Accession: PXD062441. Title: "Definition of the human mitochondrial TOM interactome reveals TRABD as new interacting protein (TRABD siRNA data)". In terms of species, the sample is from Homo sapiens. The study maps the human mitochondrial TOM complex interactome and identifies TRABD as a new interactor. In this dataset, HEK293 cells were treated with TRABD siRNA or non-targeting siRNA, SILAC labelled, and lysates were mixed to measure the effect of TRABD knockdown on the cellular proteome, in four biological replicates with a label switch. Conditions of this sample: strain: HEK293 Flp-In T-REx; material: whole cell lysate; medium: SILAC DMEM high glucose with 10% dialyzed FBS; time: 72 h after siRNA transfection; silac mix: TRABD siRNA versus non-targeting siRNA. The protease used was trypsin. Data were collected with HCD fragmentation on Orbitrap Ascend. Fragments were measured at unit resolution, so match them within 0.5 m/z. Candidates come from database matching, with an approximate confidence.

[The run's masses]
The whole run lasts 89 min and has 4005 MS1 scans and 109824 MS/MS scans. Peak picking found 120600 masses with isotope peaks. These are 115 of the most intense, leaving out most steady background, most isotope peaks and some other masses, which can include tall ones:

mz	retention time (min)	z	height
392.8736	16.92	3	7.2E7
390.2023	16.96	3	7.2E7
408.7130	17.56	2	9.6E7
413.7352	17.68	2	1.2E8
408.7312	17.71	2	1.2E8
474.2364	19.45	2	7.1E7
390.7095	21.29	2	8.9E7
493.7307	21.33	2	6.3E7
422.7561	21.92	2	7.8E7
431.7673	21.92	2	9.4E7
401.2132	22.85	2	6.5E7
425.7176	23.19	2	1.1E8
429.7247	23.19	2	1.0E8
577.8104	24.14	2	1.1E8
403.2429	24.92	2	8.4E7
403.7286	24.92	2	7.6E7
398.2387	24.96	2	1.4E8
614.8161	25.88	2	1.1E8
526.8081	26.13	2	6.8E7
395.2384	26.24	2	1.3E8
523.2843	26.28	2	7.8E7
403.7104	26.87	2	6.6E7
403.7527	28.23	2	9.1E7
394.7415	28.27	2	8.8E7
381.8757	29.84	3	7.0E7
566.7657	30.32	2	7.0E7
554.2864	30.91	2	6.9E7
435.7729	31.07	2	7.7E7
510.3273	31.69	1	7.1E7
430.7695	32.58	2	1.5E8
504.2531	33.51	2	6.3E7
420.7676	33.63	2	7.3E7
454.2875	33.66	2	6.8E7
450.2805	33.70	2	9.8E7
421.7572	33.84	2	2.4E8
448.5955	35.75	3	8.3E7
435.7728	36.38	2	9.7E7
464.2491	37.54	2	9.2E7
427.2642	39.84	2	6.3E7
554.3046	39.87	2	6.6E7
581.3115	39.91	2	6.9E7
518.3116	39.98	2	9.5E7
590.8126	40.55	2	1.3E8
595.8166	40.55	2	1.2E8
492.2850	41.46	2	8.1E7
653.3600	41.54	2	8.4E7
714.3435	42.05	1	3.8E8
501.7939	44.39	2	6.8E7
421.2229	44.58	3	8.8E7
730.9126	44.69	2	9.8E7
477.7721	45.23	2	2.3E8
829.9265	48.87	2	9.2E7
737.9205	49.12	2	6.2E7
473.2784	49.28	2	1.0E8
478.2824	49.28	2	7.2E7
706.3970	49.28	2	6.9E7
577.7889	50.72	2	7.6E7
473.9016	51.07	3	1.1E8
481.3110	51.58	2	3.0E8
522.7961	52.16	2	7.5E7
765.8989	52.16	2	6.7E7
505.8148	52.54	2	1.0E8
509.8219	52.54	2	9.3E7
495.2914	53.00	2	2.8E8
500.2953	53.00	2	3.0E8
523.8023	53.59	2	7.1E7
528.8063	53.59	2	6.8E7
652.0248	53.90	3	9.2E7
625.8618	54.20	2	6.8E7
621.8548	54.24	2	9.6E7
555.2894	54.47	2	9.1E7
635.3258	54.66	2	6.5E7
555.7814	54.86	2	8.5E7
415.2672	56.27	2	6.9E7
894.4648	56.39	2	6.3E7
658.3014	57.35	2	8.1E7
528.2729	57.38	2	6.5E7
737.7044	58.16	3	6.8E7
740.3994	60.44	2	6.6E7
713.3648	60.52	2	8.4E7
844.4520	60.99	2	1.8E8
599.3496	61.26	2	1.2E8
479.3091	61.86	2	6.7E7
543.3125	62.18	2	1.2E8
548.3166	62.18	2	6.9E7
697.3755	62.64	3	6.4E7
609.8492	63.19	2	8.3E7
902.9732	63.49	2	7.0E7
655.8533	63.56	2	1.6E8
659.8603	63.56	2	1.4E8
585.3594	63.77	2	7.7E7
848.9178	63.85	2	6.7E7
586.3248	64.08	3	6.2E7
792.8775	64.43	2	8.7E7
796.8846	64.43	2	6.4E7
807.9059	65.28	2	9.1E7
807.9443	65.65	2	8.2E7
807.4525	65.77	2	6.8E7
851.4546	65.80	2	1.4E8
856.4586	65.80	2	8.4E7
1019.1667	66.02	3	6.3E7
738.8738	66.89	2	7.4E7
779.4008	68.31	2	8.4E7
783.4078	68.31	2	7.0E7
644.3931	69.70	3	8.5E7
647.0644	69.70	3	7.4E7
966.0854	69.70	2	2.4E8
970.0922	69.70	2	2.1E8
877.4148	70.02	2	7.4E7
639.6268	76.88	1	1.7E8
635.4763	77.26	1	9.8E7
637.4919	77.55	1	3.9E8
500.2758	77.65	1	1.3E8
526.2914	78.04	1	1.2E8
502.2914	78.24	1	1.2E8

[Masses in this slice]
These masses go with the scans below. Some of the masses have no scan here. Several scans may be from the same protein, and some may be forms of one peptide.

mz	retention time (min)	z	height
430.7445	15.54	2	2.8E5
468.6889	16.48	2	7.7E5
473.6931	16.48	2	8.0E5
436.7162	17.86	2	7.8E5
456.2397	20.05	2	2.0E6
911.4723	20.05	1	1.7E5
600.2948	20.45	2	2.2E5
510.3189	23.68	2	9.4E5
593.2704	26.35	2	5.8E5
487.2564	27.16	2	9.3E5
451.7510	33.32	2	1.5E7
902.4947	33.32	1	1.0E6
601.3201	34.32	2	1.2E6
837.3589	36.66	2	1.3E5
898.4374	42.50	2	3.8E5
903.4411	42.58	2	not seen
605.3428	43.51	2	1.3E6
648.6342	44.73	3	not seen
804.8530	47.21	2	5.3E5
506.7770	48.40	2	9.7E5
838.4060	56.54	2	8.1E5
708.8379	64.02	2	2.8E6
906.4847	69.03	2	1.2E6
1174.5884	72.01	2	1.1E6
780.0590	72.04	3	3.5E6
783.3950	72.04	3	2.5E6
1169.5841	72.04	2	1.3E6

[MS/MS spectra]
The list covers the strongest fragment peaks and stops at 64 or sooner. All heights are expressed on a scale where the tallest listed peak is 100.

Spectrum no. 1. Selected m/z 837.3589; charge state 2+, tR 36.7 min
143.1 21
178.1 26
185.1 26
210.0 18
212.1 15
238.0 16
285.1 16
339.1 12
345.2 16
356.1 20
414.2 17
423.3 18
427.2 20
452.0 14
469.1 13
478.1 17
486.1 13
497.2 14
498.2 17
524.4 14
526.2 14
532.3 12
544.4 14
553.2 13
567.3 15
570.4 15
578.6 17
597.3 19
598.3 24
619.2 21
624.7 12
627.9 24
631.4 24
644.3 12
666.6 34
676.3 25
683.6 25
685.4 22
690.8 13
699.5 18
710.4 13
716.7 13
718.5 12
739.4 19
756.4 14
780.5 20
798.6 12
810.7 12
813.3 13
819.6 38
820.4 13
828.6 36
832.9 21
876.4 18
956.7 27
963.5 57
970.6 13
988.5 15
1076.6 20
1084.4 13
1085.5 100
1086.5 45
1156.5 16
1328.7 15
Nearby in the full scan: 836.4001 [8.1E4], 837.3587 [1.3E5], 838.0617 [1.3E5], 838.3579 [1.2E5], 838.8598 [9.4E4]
Ion assignments:
mz,ion
963.5,y8
819.6,y6
828.6,parent-H2O^2
185.1,y1
598.3,b5
780.5,y13^2
1076.6,y9
876.4,y7
1328.7,y11
820.4,y6 13C
First choice: NAC(+57.02)DHLSGFNVC(+57.02)NR(+10.01)
Estimated probability: 99%
Alternative assignments: none in contention
Protein: Splicing factor 3B subunit 6 (SF3B6, Q9Y3B4)

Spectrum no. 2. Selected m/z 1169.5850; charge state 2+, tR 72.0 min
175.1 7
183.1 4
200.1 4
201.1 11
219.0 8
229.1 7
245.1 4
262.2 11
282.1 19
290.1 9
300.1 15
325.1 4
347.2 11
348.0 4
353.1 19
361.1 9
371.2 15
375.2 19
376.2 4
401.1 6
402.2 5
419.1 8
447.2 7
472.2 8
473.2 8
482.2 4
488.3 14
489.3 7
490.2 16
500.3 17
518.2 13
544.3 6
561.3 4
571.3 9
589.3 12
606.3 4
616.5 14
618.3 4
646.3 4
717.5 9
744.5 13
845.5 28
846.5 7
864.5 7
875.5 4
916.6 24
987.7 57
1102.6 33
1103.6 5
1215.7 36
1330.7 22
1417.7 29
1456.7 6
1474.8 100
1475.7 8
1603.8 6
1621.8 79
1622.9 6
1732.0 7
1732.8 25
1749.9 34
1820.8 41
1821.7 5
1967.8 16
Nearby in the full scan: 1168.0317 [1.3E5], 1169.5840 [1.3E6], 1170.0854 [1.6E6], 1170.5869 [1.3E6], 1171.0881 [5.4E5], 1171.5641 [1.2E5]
Ion assignments:
mz,ion
1474.8,y14
1621.8,y15
987.7,y9
1820.8,y17
1215.7,y11
1749.9,y16
1102.6,y10
1417.7,y13
845.5,y7
1732.8,y16-NH3
916.6,y8
1330.7,y12
282.1,b3-H2O
375.2,y3
353.1,b4-H2O
500.3,b5-H2O
1967.8,y18
490.2,a5
300.1,b3
371.2,b4
616.5,y5
488.3,y4
518.2,b5
744.5,y6
589.3,b6
201.1,a2
262.2,y2
571.3,b6-H2O
717.5,b7
175.1,y1
1732.0,y16-H2O
864.5,b8
229.1,b2
1622.9,y15 13C
1456.7,y14-H2O
1603.8,y15-H2O
1821.7,y17 13C
1103.6,y10 13C
245.1,y2-NH3
875.5,y16^2
561.3,a6
376.2,y3 13C
First choice: EVAAFAQFGSDLDAATQQLLSR
Estimated probability: 99%
Alternative assignments: none in contention
Protein: ATP synthase F(1) complex subunit alpha, mitochondrial (ATP5F1A, P25705)

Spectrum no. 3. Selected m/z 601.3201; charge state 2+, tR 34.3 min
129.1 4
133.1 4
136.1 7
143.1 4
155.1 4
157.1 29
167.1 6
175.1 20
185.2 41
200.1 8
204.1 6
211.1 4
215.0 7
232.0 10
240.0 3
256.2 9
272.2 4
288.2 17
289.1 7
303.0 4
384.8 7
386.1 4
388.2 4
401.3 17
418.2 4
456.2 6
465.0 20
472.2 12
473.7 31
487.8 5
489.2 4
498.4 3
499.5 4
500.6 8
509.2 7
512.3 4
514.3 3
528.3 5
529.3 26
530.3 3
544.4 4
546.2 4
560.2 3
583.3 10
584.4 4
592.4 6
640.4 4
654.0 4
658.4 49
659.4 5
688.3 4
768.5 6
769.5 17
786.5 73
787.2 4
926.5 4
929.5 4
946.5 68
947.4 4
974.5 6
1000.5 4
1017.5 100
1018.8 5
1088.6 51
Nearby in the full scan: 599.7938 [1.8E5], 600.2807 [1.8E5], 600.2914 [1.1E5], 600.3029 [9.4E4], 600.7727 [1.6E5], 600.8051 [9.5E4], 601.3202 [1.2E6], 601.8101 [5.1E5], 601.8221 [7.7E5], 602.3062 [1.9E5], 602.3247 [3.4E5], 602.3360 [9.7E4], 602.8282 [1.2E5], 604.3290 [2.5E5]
Ion assignments:
mz,ion
1017.5,y8
786.5,y6
946.5,y7
1088.6,y9
658.4,y5
185.2,b2
473.7,y7^2
157.1,y1-H2O or a2
529.3,y4
175.1,y1
465.0,y7-H2O^2
401.3,y3
288.2,y2
769.5,y6-NH3
256.2,b3
167.1,b2-H2O
592.4,parent-H2O^2
768.5,y6-H2O
659.4,y5 13C
388.2,a4
929.5,y7-NH3
512.3,y4-NH3
544.4,b5
1000.5,y8-NH3
640.4,y5-H2O
947.4,y7 13C
530.3,y4 13C
First choice: IAAC(+57.02)QEQILR
Estimated probability: 99%
Alternative assignments: none in contention
Protein: Programmed cell death protein 2-like (PDCD2L, Q9BRP1)

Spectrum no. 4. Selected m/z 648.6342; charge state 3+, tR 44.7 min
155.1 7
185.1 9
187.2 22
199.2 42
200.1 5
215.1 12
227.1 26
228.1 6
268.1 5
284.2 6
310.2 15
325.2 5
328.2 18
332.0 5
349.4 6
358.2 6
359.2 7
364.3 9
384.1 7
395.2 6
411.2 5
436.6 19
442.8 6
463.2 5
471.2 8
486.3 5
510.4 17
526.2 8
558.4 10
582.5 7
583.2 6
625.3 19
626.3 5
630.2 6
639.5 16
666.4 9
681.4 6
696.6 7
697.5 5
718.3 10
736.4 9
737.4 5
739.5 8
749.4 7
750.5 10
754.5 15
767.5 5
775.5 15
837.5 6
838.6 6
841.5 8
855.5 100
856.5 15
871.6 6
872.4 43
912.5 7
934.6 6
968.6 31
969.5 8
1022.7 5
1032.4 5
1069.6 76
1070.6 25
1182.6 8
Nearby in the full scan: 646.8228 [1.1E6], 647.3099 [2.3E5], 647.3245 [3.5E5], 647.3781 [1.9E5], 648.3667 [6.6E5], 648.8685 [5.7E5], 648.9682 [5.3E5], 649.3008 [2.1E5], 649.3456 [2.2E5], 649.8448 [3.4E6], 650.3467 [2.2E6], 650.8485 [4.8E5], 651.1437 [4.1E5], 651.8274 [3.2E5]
Ion assignments:
mz,ion
872.4,y9
199.2,a2
227.1,b2
436.6,y9^2
775.5,y8
718.3,y7
558.4,y6
364.3,b3
185.1,y1
841.5,b7
471.2,y5
912.5,b8
871.6,b17-H2O^2
681.4,b6
1032.4,y10
463.2,b4
First choice: LLHVFAC(+57.02)AC(+57.02)PGC(+57.02)STGGAR(+10.01)
Estimated probability: 99%
Alternative assignments: none in contention
Protein: Programmed cell death protein 2-like (PDCD2L, Q9BRP1)

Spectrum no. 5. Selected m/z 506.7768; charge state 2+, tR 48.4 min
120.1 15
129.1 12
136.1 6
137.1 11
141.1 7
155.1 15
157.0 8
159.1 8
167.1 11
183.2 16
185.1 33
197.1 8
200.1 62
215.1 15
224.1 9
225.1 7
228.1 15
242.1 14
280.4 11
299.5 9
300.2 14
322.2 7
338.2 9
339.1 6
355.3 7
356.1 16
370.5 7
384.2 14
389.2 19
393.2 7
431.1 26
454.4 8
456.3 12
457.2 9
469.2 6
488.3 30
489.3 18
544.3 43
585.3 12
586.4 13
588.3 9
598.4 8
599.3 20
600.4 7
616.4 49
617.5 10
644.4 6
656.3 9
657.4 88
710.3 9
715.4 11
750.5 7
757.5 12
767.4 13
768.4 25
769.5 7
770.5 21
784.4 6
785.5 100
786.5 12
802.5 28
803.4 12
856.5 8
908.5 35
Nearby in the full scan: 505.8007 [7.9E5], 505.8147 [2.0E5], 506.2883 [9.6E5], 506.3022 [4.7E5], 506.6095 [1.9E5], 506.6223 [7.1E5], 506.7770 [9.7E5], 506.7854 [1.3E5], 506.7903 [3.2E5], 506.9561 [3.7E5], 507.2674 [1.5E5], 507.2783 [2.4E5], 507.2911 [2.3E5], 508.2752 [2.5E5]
Ion assignments:
mz,ion
785.5,y6
657.4,y5
200.1,a2
544.3,y4
185.1,y1
431.1,y3
768.4,y6-NH3
356.1,b3
228.1,b2
300.2,y2
767.4,y6-H2O
786.5,y6 13C
167.1,y1-H2O
338.2,b3-H2O
769.5,y6-NH3 13C
393.2,y6^2
469.2,b4
First choice: NLQLLMDR(+10.01)
Estimated probability: 99%
Alternative assignments: none in contention
Protein: Eukaryotic translation initiation factor 3 subunit H (EIF3H, O15372)

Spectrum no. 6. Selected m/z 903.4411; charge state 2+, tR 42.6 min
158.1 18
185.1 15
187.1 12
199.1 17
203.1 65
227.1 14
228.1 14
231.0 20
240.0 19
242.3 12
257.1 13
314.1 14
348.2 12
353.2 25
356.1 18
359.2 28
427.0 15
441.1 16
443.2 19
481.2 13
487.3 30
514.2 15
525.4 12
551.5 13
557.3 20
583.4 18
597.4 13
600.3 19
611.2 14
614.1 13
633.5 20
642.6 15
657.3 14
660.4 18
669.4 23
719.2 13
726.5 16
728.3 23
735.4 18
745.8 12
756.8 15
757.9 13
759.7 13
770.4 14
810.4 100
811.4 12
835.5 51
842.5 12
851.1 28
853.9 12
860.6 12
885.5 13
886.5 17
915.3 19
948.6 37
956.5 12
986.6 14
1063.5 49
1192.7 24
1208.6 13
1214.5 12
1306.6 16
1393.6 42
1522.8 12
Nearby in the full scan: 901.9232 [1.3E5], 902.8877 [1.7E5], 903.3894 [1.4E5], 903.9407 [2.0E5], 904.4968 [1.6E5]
Ion assignments:
mz,ion
810.4,y14^2
835.5,y7
1063.5,y9
1393.6,y12
948.6,y8
1192.7,y10
1306.6,y11
185.1,y1
853.9,y15^2
1522.8,y13
187.1,b2
348.2,y2
First choice: VSPESNEDISTTVVYR(+10.01)
Estimated probability: 99%
Alternative assignments: none in contention
Protein: Isoform 3 of Glutaminase kidney isoform, mitochondrial (GLS, O94925-3)

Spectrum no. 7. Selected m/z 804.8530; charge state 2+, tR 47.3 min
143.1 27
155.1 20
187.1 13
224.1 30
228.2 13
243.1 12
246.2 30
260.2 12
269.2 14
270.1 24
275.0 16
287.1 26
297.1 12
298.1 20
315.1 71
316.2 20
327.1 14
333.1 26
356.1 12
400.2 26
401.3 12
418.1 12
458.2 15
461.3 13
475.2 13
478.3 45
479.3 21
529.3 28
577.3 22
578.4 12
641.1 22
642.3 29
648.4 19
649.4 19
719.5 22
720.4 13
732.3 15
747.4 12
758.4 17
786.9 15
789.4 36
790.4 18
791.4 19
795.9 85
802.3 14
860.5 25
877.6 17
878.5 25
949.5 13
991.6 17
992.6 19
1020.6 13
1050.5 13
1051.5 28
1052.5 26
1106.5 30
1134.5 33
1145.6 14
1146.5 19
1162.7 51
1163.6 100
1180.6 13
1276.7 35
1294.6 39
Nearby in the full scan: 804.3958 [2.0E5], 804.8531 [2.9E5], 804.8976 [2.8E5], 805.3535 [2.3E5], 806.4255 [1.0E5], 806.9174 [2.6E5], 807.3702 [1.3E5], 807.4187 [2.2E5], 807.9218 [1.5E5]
Ion assignments:
mz,ion
795.9,parent-H2O^2
315.1,b2
1294.6,y11
789.4,y7
1134.5,y10
642.3,y6
529.3,y5
287.1,a2
400.2,y4
860.5,y8
298.1,b2-NH3
155.1,y1
790.4,y7 13C
458.2,b3-NH3
732.3,b5-NH3
802.3,b6-H2O
1020.6,y9
475.2,b3
297.1,b2-H2O
First choice: QWC(+57.02)NC(+57.02)AFLESSAK(+8.01)
Estimated probability: 99%
Alternative assignments: none in contention
Protein: Ras-related protein Rap-1A (RAP1A, P62834)

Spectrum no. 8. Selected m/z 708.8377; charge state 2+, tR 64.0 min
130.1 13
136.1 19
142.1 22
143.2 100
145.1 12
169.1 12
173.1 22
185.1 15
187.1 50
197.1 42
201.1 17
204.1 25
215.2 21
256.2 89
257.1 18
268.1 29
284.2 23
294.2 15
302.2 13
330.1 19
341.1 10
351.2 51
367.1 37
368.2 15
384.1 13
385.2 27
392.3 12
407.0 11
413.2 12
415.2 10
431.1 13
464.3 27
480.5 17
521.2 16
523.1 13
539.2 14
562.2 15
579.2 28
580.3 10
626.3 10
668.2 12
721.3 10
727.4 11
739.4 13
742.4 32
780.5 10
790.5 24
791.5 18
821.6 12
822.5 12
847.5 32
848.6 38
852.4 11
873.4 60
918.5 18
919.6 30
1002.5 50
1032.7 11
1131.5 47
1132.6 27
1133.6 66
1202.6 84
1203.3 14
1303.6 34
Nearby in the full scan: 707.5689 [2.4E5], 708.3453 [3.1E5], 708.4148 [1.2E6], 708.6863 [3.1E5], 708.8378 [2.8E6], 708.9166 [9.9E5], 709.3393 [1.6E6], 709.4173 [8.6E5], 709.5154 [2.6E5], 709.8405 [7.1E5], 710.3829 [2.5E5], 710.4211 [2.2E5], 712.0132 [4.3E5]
Ion assignments:
mz,ion
1202.6,y10
873.4,y7
351.2,y3
187.1,a2
1002.5,y8
1131.5,y9
197.1,b2-H2O
1303.6,y11
742.4,y6
268.1,b3-H2O
579.2,y5
464.3,y4
1132.6,y9 13C
204.1,y2
215.2,b2
136.1,Imm-Y
130.1,y1-NH3
415.2,b4
580.3,y5 13C
First choice: ITAEEMYDIFGK
Estimated probability: 99%
Alternative assignments: none in contention
Protein: Splicing factor 3B subunit 6 (SF3B6, Q9Y3B4)

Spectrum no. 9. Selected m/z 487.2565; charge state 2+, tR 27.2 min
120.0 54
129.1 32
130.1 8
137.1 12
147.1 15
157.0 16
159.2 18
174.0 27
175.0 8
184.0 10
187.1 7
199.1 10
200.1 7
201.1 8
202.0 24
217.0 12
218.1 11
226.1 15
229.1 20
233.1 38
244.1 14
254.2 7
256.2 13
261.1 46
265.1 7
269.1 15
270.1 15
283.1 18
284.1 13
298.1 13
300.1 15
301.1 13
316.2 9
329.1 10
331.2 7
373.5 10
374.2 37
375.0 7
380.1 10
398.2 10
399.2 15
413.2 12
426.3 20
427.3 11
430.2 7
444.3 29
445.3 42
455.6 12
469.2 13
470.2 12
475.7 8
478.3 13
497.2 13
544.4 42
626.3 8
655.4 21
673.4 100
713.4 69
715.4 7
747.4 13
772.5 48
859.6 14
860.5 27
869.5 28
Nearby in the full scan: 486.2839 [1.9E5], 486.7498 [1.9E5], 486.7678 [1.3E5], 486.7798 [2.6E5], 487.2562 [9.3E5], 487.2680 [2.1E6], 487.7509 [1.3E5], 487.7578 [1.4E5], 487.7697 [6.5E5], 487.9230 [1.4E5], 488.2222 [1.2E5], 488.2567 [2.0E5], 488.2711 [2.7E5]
Ion assignments:
mz,ion
713.4,y6
120.0,Imm-F
261.1,b2
233.1,a2
860.5,y7
269.1,y2
478.3,parent-H2O^2
497.2,y4
137.1,y1-H2O
398.2,y3
380.1,y3-H2O
626.3,y5
331.2,b3-NH3
First choice: LFSEVENK(+8.01)
Estimated probability: 99%
Alternative assignments: none in contention
Protein: Insulin-degrading enzyme (IDE, P14735)

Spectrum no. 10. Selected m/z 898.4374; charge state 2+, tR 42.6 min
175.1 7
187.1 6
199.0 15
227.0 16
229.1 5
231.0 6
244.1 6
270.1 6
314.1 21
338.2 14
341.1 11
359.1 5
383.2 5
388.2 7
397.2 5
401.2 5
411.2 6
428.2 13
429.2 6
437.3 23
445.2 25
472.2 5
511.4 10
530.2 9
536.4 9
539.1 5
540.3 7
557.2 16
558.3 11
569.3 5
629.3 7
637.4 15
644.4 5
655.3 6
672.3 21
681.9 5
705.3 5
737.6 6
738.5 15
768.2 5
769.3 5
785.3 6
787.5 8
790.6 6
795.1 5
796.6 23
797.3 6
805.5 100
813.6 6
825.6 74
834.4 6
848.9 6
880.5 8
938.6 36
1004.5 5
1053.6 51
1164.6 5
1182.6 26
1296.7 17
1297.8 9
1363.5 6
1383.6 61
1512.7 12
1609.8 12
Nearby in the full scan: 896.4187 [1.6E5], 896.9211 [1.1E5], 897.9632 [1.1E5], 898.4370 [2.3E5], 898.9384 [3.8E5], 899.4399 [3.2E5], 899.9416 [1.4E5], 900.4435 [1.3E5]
Compared with scan 6, this peptide measures about 10.01 Da lighter. Shared peaks include that scan's b2. Moved by the same mass: scan 6's y1 to 175.1, y2 to 338.2, y7 to 825.6, y8 to 938.6, y9 to 1053.6.
Ion assignments:
mz,ion
805.5,y14^2
825.6,y7
1383.6,y12
1053.6,y9
938.6,y8
1182.6,y10
437.3,y3
796.6,y14-H2O^2
1296.7,y11
637.4,y5
738.5,y6
338.2,y2
1512.7,y13
1609.8,y14
1297.8,y11 13C
536.4,y4
175.1,y1
848.9,y15^2
187.1,b2
472.2,a5
1164.6,y10-H2O
First choice: VSPESNEDISTTVVYR
Estimated probability: 99%
Alternative assignments: none in contention
Protein: Isoform 3 of Glutaminase kidney isoform, mitochondrial (GLS, O94925-3)

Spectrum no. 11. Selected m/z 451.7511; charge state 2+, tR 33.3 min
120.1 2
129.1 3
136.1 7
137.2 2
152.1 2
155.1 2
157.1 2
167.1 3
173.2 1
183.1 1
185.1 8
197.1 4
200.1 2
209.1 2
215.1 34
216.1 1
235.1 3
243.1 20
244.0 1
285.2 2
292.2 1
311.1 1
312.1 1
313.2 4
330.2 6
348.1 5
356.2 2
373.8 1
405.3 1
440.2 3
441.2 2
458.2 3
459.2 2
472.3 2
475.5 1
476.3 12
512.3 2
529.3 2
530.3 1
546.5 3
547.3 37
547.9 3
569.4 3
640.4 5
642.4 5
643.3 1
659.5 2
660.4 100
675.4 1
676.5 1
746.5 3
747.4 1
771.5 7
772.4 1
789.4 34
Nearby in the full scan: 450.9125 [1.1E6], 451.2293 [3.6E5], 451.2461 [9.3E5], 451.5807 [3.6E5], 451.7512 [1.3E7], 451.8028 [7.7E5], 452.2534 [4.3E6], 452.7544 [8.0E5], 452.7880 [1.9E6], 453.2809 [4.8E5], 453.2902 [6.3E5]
Ion assignments:
mz,ion
660.4,y5
547.3,y4
215.1,a2
789.4,y6
243.1,b2
476.3,y3
185.1,y1
136.1,Imm-Y
771.5,y6-H2O
330.2,y2-H2O
348.1,y2
642.4,y5-H2O
458.2,y3-H2O
167.1,y1-H2O
529.3,y4-H2O
First choice: LELAQYR(+10.01)
Estimated probability: 99%
Alternative assignments: none in contention
Protein: ATP synthase F(1) complex subunit alpha, mitochondrial (ATP5F1A, P25705)

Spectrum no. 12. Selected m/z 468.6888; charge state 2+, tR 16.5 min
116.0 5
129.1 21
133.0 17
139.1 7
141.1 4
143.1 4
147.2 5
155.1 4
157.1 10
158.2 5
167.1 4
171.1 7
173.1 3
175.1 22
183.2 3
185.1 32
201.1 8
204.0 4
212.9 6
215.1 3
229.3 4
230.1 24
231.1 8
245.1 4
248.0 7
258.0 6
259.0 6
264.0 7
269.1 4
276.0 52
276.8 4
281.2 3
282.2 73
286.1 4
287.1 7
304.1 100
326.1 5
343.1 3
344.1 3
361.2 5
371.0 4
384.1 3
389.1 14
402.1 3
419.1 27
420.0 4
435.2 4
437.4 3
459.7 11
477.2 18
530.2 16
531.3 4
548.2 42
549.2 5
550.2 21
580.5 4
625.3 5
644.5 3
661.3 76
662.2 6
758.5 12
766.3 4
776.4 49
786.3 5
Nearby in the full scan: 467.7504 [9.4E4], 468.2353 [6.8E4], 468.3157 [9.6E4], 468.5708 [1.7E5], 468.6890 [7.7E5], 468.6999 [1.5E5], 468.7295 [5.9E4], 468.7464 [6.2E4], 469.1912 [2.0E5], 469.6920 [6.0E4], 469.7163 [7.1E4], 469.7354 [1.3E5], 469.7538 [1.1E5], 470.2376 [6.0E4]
Ion assignments:
mz,ion
304.1,y2
661.3,y5
276.0,b2
776.4,y6
548.2,y4
419.1,y3
175.1,y1
133.0,a1
530.2,y4-H2O
389.1,b3
459.7,parent-H2O^2
157.1,y1-H2O
287.1,y2-NH3
248.0,a2
258.0,b2-H2O
662.2,y5 13C
361.2,a3
549.2,y4 13C
420.0,y3 13C
371.0,b3-H2O
286.1,y2-H2O
402.1,y3-NH3
First choice: C(+57.02)DLEDER
Estimated probability: 99%
Alternative assignments: none in contention
Protein: Ras-related protein Rap-1A (RAP1A, P62834) (or a close relative)

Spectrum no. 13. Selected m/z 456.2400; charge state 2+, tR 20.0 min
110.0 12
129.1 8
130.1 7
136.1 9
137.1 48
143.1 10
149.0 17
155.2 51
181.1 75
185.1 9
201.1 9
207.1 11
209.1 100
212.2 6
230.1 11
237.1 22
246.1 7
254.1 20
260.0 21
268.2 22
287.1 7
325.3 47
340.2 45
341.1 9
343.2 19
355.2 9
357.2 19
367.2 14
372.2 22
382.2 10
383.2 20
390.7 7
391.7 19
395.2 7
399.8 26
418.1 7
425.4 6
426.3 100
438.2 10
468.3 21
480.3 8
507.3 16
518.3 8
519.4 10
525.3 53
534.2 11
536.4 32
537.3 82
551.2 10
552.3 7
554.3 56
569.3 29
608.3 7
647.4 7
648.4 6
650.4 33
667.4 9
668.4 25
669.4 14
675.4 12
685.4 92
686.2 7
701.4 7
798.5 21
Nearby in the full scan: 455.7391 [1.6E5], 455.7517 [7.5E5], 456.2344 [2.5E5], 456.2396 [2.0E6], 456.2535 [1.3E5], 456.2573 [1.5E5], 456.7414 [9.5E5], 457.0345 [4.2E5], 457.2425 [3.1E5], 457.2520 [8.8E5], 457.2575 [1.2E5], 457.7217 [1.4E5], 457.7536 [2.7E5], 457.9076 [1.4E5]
Ion assignments:
mz,ion
209.1,b2-H2O
426.3,y4
685.4,y6
554.3,y5
155.2,y1
137.1,y1-H2O
325.3,y3
340.2,b3-H2O
569.3,b5-H2O
668.4,y6-NH3
268.2,y2
468.3,b4-H2O
669.4,y6-NH3 13C
667.4,y6-H2O
First choice: EPMQTGIK(+8.01)
Estimated probability: 99%
Alternative assignments: none in contention
Protein: ATP synthase F(1) complex subunit alpha, mitochondrial (ATP5F1A, P25705)

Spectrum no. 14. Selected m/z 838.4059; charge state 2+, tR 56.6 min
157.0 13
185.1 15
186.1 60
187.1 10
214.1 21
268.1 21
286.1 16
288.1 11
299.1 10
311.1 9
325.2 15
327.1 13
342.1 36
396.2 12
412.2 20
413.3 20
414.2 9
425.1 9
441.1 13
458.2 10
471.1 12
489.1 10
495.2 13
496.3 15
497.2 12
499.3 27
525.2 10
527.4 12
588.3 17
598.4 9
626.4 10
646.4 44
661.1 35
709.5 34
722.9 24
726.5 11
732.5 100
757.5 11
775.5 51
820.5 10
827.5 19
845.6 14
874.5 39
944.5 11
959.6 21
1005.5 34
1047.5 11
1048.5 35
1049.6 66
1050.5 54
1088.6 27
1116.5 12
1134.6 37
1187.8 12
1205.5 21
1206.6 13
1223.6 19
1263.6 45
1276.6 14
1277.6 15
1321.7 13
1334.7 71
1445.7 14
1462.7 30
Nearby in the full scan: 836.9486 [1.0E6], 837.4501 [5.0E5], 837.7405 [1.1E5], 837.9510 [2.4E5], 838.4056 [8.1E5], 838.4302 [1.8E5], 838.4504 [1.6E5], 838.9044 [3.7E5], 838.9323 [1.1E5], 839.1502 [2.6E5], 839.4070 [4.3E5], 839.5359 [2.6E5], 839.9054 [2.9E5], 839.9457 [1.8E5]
Ion assignments:
mz,ion
1334.7,y12
186.1,a2
775.5,y7
1263.6,y11
646.4,y6
874.5,y8
1134.6,y10
342.1,b3
1005.5,y9
1462.7,y13
499.3,y5
214.1,b2
412.2,y4
413.3,b4
325.2,b3-NH3 or y3
1445.7,y13-NH3
1116.5,y10-H2O
396.2,b4-NH3
525.2,b5-NH3
First choice: NVQAEEMVEFSSGLK(+8.01)
Estimated probability: 99%
Alternative assignments: none in contention
Protein: ATP synthase F(1) complex subunit alpha, mitochondrial (ATP5F1A, P25705)

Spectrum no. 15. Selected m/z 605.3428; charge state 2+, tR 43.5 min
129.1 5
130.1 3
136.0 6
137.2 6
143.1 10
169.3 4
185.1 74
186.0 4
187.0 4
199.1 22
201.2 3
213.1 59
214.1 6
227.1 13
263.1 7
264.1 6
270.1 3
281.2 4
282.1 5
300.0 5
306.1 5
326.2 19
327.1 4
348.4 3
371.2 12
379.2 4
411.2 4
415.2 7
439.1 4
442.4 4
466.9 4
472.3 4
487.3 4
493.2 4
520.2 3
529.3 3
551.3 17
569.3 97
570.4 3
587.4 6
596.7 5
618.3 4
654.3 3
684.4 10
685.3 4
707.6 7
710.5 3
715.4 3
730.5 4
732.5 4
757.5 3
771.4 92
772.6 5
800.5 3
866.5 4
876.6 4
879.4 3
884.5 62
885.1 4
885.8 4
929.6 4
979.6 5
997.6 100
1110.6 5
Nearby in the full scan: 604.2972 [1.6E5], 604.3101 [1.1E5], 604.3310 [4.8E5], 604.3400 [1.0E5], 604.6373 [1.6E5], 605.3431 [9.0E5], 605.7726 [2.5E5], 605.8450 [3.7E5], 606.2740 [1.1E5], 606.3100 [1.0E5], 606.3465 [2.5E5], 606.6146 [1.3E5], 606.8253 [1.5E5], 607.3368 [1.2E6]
Ion assignments:
mz,ion
997.6,y9
569.3,y5
771.4,y7
185.1,a2
884.5,y8
213.1,b2
326.2,b3
551.3,y5-H2O
371.2,y3
684.4,y6
137.2,y1-H2O
1110.6,y10
772.6,y7 13C
979.6,y9-H2O
472.3,y4
866.5,y8-H2O
685.3,y6 13C
570.4,y5 13C
270.1,y2
First choice: VLLISDPTTDK(+8.01)
Estimated probability: 99%
Alternative assignments: none in contention
Protein: Insulin-degrading enzyme (IDE, P14735)

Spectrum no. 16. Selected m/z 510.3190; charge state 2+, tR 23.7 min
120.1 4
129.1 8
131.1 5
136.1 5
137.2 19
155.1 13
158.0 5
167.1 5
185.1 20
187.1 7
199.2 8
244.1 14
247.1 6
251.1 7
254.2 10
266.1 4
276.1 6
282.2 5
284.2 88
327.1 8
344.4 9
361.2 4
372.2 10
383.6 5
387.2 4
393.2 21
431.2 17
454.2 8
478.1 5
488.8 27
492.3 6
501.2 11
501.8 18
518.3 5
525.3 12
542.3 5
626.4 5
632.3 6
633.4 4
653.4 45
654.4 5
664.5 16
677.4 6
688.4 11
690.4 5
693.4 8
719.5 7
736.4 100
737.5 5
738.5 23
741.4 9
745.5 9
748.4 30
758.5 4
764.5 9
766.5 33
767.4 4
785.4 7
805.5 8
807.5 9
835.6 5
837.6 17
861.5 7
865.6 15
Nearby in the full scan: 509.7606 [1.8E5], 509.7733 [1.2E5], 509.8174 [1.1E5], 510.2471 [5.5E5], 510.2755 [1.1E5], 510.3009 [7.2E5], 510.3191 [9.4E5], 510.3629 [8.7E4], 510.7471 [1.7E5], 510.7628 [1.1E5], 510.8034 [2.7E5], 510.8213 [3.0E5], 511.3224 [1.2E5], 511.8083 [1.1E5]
Ion assignments:
mz,ion
284.2,y5^2
653.4,b6
766.5,y7
748.4,b7-H2O
738.5,a7
137.2,y1-H2O
865.6,b8
155.1,y1
525.3,b5
501.2,parent-H2O^2
254.2,b2 or y2
454.2,b4
654.4,b6 13C
835.6,y8-H2O
767.4,y7 13C
First choice: R(+10.01)STVAQLVK(+8.01)
Estimated probability: 95%
Alternative assignments: none in contention
Protein: ATP synthase F(1) complex subunit alpha, mitochondrial (ATP5F1A, P25705)

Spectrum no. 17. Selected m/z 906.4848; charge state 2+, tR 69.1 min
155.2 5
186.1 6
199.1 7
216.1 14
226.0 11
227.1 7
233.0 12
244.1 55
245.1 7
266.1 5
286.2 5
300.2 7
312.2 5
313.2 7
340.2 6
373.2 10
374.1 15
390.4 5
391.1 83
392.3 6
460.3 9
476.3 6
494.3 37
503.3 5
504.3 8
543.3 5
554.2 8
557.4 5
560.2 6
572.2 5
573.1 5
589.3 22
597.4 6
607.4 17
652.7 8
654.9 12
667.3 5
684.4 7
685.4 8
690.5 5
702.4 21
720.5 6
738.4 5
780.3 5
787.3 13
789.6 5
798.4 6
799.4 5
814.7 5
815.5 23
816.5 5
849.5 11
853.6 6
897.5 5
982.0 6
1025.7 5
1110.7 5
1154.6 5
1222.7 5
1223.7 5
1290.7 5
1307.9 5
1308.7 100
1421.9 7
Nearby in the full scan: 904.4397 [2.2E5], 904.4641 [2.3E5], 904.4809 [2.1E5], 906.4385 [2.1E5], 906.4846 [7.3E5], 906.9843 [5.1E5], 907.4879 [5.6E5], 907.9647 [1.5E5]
Ion assignments:
mz,ion
1308.7,y11
391.1,b3
244.1,b2
494.3,y4
589.3,y5-H2O
702.4,b6
607.4,y5
374.1,b3-NH3
216.1,a2
654.9,y11^2
226.0,b2-H2O
849.5,y7
373.2,b3-H2O
504.3,b4
685.4,b6-NH3
684.4,b6-H2O
1421.9,y12
798.4,b7-H2O
720.5,y6
392.3,b3 13C
1110.7,y9
266.1,y2-H2O
897.5,parent-H2O^2
155.2,y1
First choice: NEFIPTNFEILPLEK(+8.01)
Estimated probability: 99%
Alternative assignments: none in contention
Protein: Insulin-degrading enzyme (IDE, P14735)

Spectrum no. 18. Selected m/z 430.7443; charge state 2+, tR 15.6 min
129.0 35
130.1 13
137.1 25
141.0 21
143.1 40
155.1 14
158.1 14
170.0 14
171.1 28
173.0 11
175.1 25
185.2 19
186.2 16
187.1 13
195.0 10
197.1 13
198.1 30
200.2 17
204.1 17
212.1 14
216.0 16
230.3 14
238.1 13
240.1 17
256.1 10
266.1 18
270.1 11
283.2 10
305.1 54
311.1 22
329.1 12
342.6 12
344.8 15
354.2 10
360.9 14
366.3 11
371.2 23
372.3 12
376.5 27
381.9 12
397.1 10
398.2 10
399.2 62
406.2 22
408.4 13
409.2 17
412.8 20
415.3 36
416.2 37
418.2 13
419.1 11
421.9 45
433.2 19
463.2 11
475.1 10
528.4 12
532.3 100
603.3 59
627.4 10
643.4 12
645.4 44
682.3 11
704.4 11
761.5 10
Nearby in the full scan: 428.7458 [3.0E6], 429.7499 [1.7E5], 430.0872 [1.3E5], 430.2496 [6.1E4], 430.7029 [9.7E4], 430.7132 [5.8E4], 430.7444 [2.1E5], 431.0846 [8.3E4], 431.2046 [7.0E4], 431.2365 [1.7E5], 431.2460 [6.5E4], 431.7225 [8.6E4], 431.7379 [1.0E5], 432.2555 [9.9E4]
Ion assignments:
mz,ion
532.3,y5
421.9,parent-H2O^2
645.4,y6
129.0,y1-H2O
198.1,b2-H2O
311.1,b3-H2O
200.2,y2-H2O
216.0,b2
643.4,b6
528.4,b5
329.1,b3
First choice: KSIAQDAK
Estimated probability: 90%
Alternative assignments: none in contention
Protein: Podocin (NPHS2, Q9NP85)

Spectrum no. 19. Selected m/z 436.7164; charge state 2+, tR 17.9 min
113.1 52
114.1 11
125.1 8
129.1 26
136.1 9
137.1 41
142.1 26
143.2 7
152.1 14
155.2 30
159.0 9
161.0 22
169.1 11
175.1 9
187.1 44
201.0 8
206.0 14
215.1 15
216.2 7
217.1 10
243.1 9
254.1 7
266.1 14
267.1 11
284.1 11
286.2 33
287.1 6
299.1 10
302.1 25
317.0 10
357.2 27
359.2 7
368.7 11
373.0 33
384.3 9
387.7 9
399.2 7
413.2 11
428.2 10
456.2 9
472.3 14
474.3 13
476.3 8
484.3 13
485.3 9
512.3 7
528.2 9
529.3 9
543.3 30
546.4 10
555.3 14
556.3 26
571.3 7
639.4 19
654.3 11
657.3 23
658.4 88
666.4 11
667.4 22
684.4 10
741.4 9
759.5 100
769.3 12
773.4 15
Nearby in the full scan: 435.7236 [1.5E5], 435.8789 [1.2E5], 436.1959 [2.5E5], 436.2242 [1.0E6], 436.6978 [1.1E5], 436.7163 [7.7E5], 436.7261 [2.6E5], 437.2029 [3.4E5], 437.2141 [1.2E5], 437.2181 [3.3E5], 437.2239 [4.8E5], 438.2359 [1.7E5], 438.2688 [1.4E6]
Ion assignments:
mz,ion
759.5,y7
658.4,y6
187.1,a2
137.1,y1-H2O
286.2,y2
543.3,y5
155.2,y1
357.2,y3
215.1,b2
472.3,y4
741.4,y7-H2O
First choice: LTDADAMK(+8.01)
Estimated probability: 99%
Alternative assignments: none in contention
Protein: ATP synthase F(1) complex subunit alpha, mitochondrial (ATP5F1A, P25705)

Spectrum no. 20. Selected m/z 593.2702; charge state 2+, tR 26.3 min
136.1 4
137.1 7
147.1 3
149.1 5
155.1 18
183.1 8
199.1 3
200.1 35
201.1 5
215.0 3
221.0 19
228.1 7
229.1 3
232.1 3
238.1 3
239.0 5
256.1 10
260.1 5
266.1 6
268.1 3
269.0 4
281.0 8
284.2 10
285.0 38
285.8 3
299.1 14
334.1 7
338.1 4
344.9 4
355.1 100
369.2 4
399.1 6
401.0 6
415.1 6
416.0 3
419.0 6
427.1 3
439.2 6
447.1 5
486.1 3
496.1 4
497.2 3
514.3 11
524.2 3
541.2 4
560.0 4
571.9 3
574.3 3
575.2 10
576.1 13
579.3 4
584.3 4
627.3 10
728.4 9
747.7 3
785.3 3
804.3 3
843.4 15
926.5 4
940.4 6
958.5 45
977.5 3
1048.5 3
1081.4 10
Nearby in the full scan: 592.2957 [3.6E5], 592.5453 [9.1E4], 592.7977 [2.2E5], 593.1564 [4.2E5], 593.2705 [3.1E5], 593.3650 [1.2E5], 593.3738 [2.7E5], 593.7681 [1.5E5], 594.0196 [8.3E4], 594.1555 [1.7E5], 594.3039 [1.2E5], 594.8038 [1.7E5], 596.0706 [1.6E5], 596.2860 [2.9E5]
Ion assignments:
mz,ion
958.5,y8
200.1,a2
155.1,y1
843.4,y7
514.3,y4
284.2,y2
627.3,y5
728.4,y6
137.1,y1-H2O
228.1,b2
266.1,y2-H2O
399.1,y3
940.4,y8-H2O
541.2,b5-H2O
584.3,parent-H2O^2
First choice: NLDDTIDDEK(+8.01)
Estimated probability: 99%
Alternative assignments: none in contention
Protein: Polyadenylate-binding protein 4 (PABPC4, Q13310) (or a close relative)

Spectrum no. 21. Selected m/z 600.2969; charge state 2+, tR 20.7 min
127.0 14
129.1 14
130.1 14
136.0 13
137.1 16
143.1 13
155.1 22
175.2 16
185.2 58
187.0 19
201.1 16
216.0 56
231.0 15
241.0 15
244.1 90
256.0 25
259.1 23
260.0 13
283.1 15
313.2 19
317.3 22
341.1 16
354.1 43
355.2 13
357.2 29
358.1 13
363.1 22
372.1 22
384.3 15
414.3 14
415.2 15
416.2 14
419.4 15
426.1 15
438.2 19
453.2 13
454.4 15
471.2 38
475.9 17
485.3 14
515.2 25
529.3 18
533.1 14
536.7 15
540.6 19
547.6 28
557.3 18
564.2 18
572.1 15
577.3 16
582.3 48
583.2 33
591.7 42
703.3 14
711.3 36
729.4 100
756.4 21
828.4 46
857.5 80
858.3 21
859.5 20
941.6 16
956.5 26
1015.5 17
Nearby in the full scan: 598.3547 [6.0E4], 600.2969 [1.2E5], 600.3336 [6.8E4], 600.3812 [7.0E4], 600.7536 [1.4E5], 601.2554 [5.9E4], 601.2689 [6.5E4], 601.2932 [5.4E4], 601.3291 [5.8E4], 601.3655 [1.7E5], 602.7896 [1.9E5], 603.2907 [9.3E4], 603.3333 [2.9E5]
Ion assignments:
mz,ion
729.4,y6
582.3,b5-H2O
828.4,y7
354.1,b3-H2O
591.7,parent-H2O^2
471.2,y4 or b4
711.3,b6-H2O
256.0,y2
259.1,b2
372.1,b3
155.1,y1
137.1,y1-H2O
941.6,y8
384.3,y3
231.0,a2
241.0,b2-H2O
355.2,b3-H2O 13C
453.2,b4-H2O or y4-H2O
First choice: EELVEESQTK(+8.01)
Estimated probability: 99%
Alternative assignments: none in contention
Protein: Pseudouridine-5'-phosphatase (PUDP, Q08623)

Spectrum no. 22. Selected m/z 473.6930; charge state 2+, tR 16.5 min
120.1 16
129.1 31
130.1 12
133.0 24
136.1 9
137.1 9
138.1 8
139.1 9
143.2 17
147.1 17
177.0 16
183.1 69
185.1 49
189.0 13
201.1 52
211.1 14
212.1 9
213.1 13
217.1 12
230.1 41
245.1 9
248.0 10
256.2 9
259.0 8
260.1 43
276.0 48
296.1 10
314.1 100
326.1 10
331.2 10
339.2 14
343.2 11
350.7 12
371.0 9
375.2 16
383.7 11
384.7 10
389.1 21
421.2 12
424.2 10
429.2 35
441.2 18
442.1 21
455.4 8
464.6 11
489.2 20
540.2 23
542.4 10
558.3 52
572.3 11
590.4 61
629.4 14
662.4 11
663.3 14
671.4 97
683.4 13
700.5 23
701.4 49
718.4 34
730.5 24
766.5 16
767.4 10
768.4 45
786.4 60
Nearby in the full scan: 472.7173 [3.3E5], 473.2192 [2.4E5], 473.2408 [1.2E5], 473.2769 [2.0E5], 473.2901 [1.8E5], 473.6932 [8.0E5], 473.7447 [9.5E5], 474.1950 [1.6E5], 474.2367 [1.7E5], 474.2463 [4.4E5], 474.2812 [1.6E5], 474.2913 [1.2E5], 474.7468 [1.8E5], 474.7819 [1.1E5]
Against scan 12, this peptide measures about 10.01 Da heavier. Recurring here: that scan's b2 and b3. Moved by the same mass: scan 12's y1 to 185.1, y2 to 314.1, y3 to 429.2, y4 to 558.3, y5 to 671.4.
Ion assignments:
mz,ion
314.1,y2
671.4,y5
786.4,y6
558.3,y4
185.1,y1
276.0,b2
429.2,y3
133.0,a1
540.2,y4-H2O
389.1,b3
464.6,parent-H2O^2
248.0,a2
296.1,y2-H2O
371.0,b3-H2O
First choice: C(+57.02)DLEDER(+10.01)
Estimated probability: 99%
Alternative assignments: none in contention
Protein: Ras-related protein Rap-1A (RAP1A, P62834) (or a close relative)

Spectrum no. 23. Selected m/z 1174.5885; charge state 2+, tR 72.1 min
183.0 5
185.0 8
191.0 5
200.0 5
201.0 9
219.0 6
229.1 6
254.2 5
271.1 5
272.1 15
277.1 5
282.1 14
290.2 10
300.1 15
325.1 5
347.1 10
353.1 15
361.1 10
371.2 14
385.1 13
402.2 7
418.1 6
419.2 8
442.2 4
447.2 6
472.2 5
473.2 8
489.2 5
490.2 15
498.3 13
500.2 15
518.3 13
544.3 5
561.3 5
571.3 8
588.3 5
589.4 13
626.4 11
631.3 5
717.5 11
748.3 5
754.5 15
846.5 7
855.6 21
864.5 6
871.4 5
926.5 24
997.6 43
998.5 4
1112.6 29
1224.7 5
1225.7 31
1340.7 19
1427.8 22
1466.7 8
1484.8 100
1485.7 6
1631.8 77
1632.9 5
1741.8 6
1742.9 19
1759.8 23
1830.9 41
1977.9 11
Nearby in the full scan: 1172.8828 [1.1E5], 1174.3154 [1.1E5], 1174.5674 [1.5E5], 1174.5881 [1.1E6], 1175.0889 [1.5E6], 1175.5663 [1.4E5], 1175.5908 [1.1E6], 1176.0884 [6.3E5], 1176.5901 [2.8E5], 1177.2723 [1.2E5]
Against scan 2, this peptide measures about 10.01 Da heavier. Shared peaks include that scan's b2, b3, b4, b5, b6, b7 and b8. Moved by the same mass: that scan's y1 to 185.0, y3 to 385.1, y4 to 498.3, y5 to 626.4, y6 to 754.5.
Ion assignments:
mz,ion
1484.8,y14
1631.8,y15
997.6,y9
1830.9,y17
1225.7,y11
1112.6,y10
926.5,y8
1759.8,y16
1427.8,y13
855.6,y7
1742.9,y16-NH3
1340.7,y12
353.1,b4-H2O
300.1,b3
272.1,y2 or a3
490.2,a5
500.2,b5-H2O
754.5,y6
282.1,b3-H2O
371.2,b4
518.3,b5
385.1,y3
589.4,b6
498.3,y4
1977.9,y18
717.5,b7
626.4,y5
201.0,a2
571.3,b6-H2O
1466.7,y14-H2O
185.0,y1
846.5,b8-H2O
1741.8,y16-H2O
1485.7,y14 13C
864.5,b8
229.1,b2
561.3,a6
254.2,y2-H2O
1632.9,y15 13C
871.4,y16-H2O^2
998.5,y9 13C
First choice: EVAAFAQFGSDLDAATQQLLSR(+10.01)
Estimated probability: 99%
Alternative assignments: none in contention
Protein: ATP synthase F(1) complex subunit alpha, mitochondrial (ATP5F1A, P25705)

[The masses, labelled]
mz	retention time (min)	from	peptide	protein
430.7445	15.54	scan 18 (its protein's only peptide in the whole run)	KSIAQDAK	NPHS2 (rests on one peptide)
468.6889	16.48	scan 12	C(+57.02)DLEDER	RAP1A (or a close relative)
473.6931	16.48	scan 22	C(+57.02)DLEDER(+10.01)	RAP1A (or a close relative)
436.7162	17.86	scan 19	LTDADAMK(+8.01)	ATP5F1A
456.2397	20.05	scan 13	EPMQTGIK(+8.01)	ATP5F1A
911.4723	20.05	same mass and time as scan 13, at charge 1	EPMQTGIK(+8.01)	ATP5F1A
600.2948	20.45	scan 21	EELVEESQTK(+8.01)	PUDP
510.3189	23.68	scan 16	R(+10.01)STVAQLVK(+8.01)	ATP5F1A
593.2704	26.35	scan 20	NLDDTIDDEK(+8.01)	PABPC4 (or a close relative)
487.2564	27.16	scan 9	LFSEVENK(+8.01)	IDE
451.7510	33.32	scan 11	LELAQYR(+10.01)	ATP5F1A
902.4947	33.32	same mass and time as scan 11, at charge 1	LELAQYR(+10.01)	ATP5F1A
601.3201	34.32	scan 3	IAAC(+57.02)QEQILR	PDCD2L
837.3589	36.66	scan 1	NAC(+57.02)DHLSGFNVC(+57.02)NR(+10.01)	SF3B6
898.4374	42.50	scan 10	VSPESNEDISTTVVYR	GLS
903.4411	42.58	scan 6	VSPESNEDISTTVVYR(+10.01)	GLS
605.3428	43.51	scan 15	VLLISDPTTDK(+8.01)	IDE
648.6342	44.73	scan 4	LLHVFAC(+57.02)AC(+57.02)PGC(+57.02)STGGAR(+10.01)	PDCD2L
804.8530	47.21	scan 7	QWC(+57.02)NC(+57.02)AFLESSAK(+8.01)	RAP1A
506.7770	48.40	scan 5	NLQLLMDR(+10.01)	EIF3H
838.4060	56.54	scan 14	NVQAEEMVEFSSGLK(+8.01)	ATP5F1A
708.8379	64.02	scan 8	ITAEEMYDIFGK	SF3B6
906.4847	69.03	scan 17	NEFIPTNFEILPLEK(+8.01)	IDE
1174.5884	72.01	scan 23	EVAAFAQFGSDLDAATQQLLSR(+10.01)	ATP5F1A
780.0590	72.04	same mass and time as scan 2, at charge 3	EVAAFAQFGSDLDAATQQLLSR	ATP5F1A
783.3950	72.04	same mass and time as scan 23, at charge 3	EVAAFAQFGSDLDAATQQLLSR(+10.01)	ATP5F1A
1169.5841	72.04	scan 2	EVAAFAQFGSDLDAATQQLLSR	ATP5F1A

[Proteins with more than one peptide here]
- Scans 1 and 8: 2 peptides of Splicing factor 3B subunit 6 (SF3B6, Q9Y3B4). These scans cover residues 30-41 and 72-85 of its 125 residues.
- Scans 2, 11, 13, 14, 16, 19 and 23: 6 peptides of ATP synthase F(1) complex subunit alpha, mitochondrial (ATP5F1A, P25705). These scans cover residues 89-103, 187-194, 253-261, 263-270 and 435-463 of its 553 residues.
- Scans 3 and 4: 2 peptides of Programmed cell death protein 2-like (PDCD2L, Q9BRP1). These scans cover residues 74-91 and 257-266 of its 358 residues.
- Scans 7, 12 and 22: 2 peptides of Ras-related protein Rap-1A (RAP1A, P62834). These scans cover residues 118-124 and 137-149 of its 184 residues. 1 of the peptides could also come from a close relative.
- Scans 9, 15 and 17: 3 peptides of Insulin-degrading enzyme (IDE, P14735). These scans cover residues 75-85, 274-281 and 528-542 of its 1019 residues.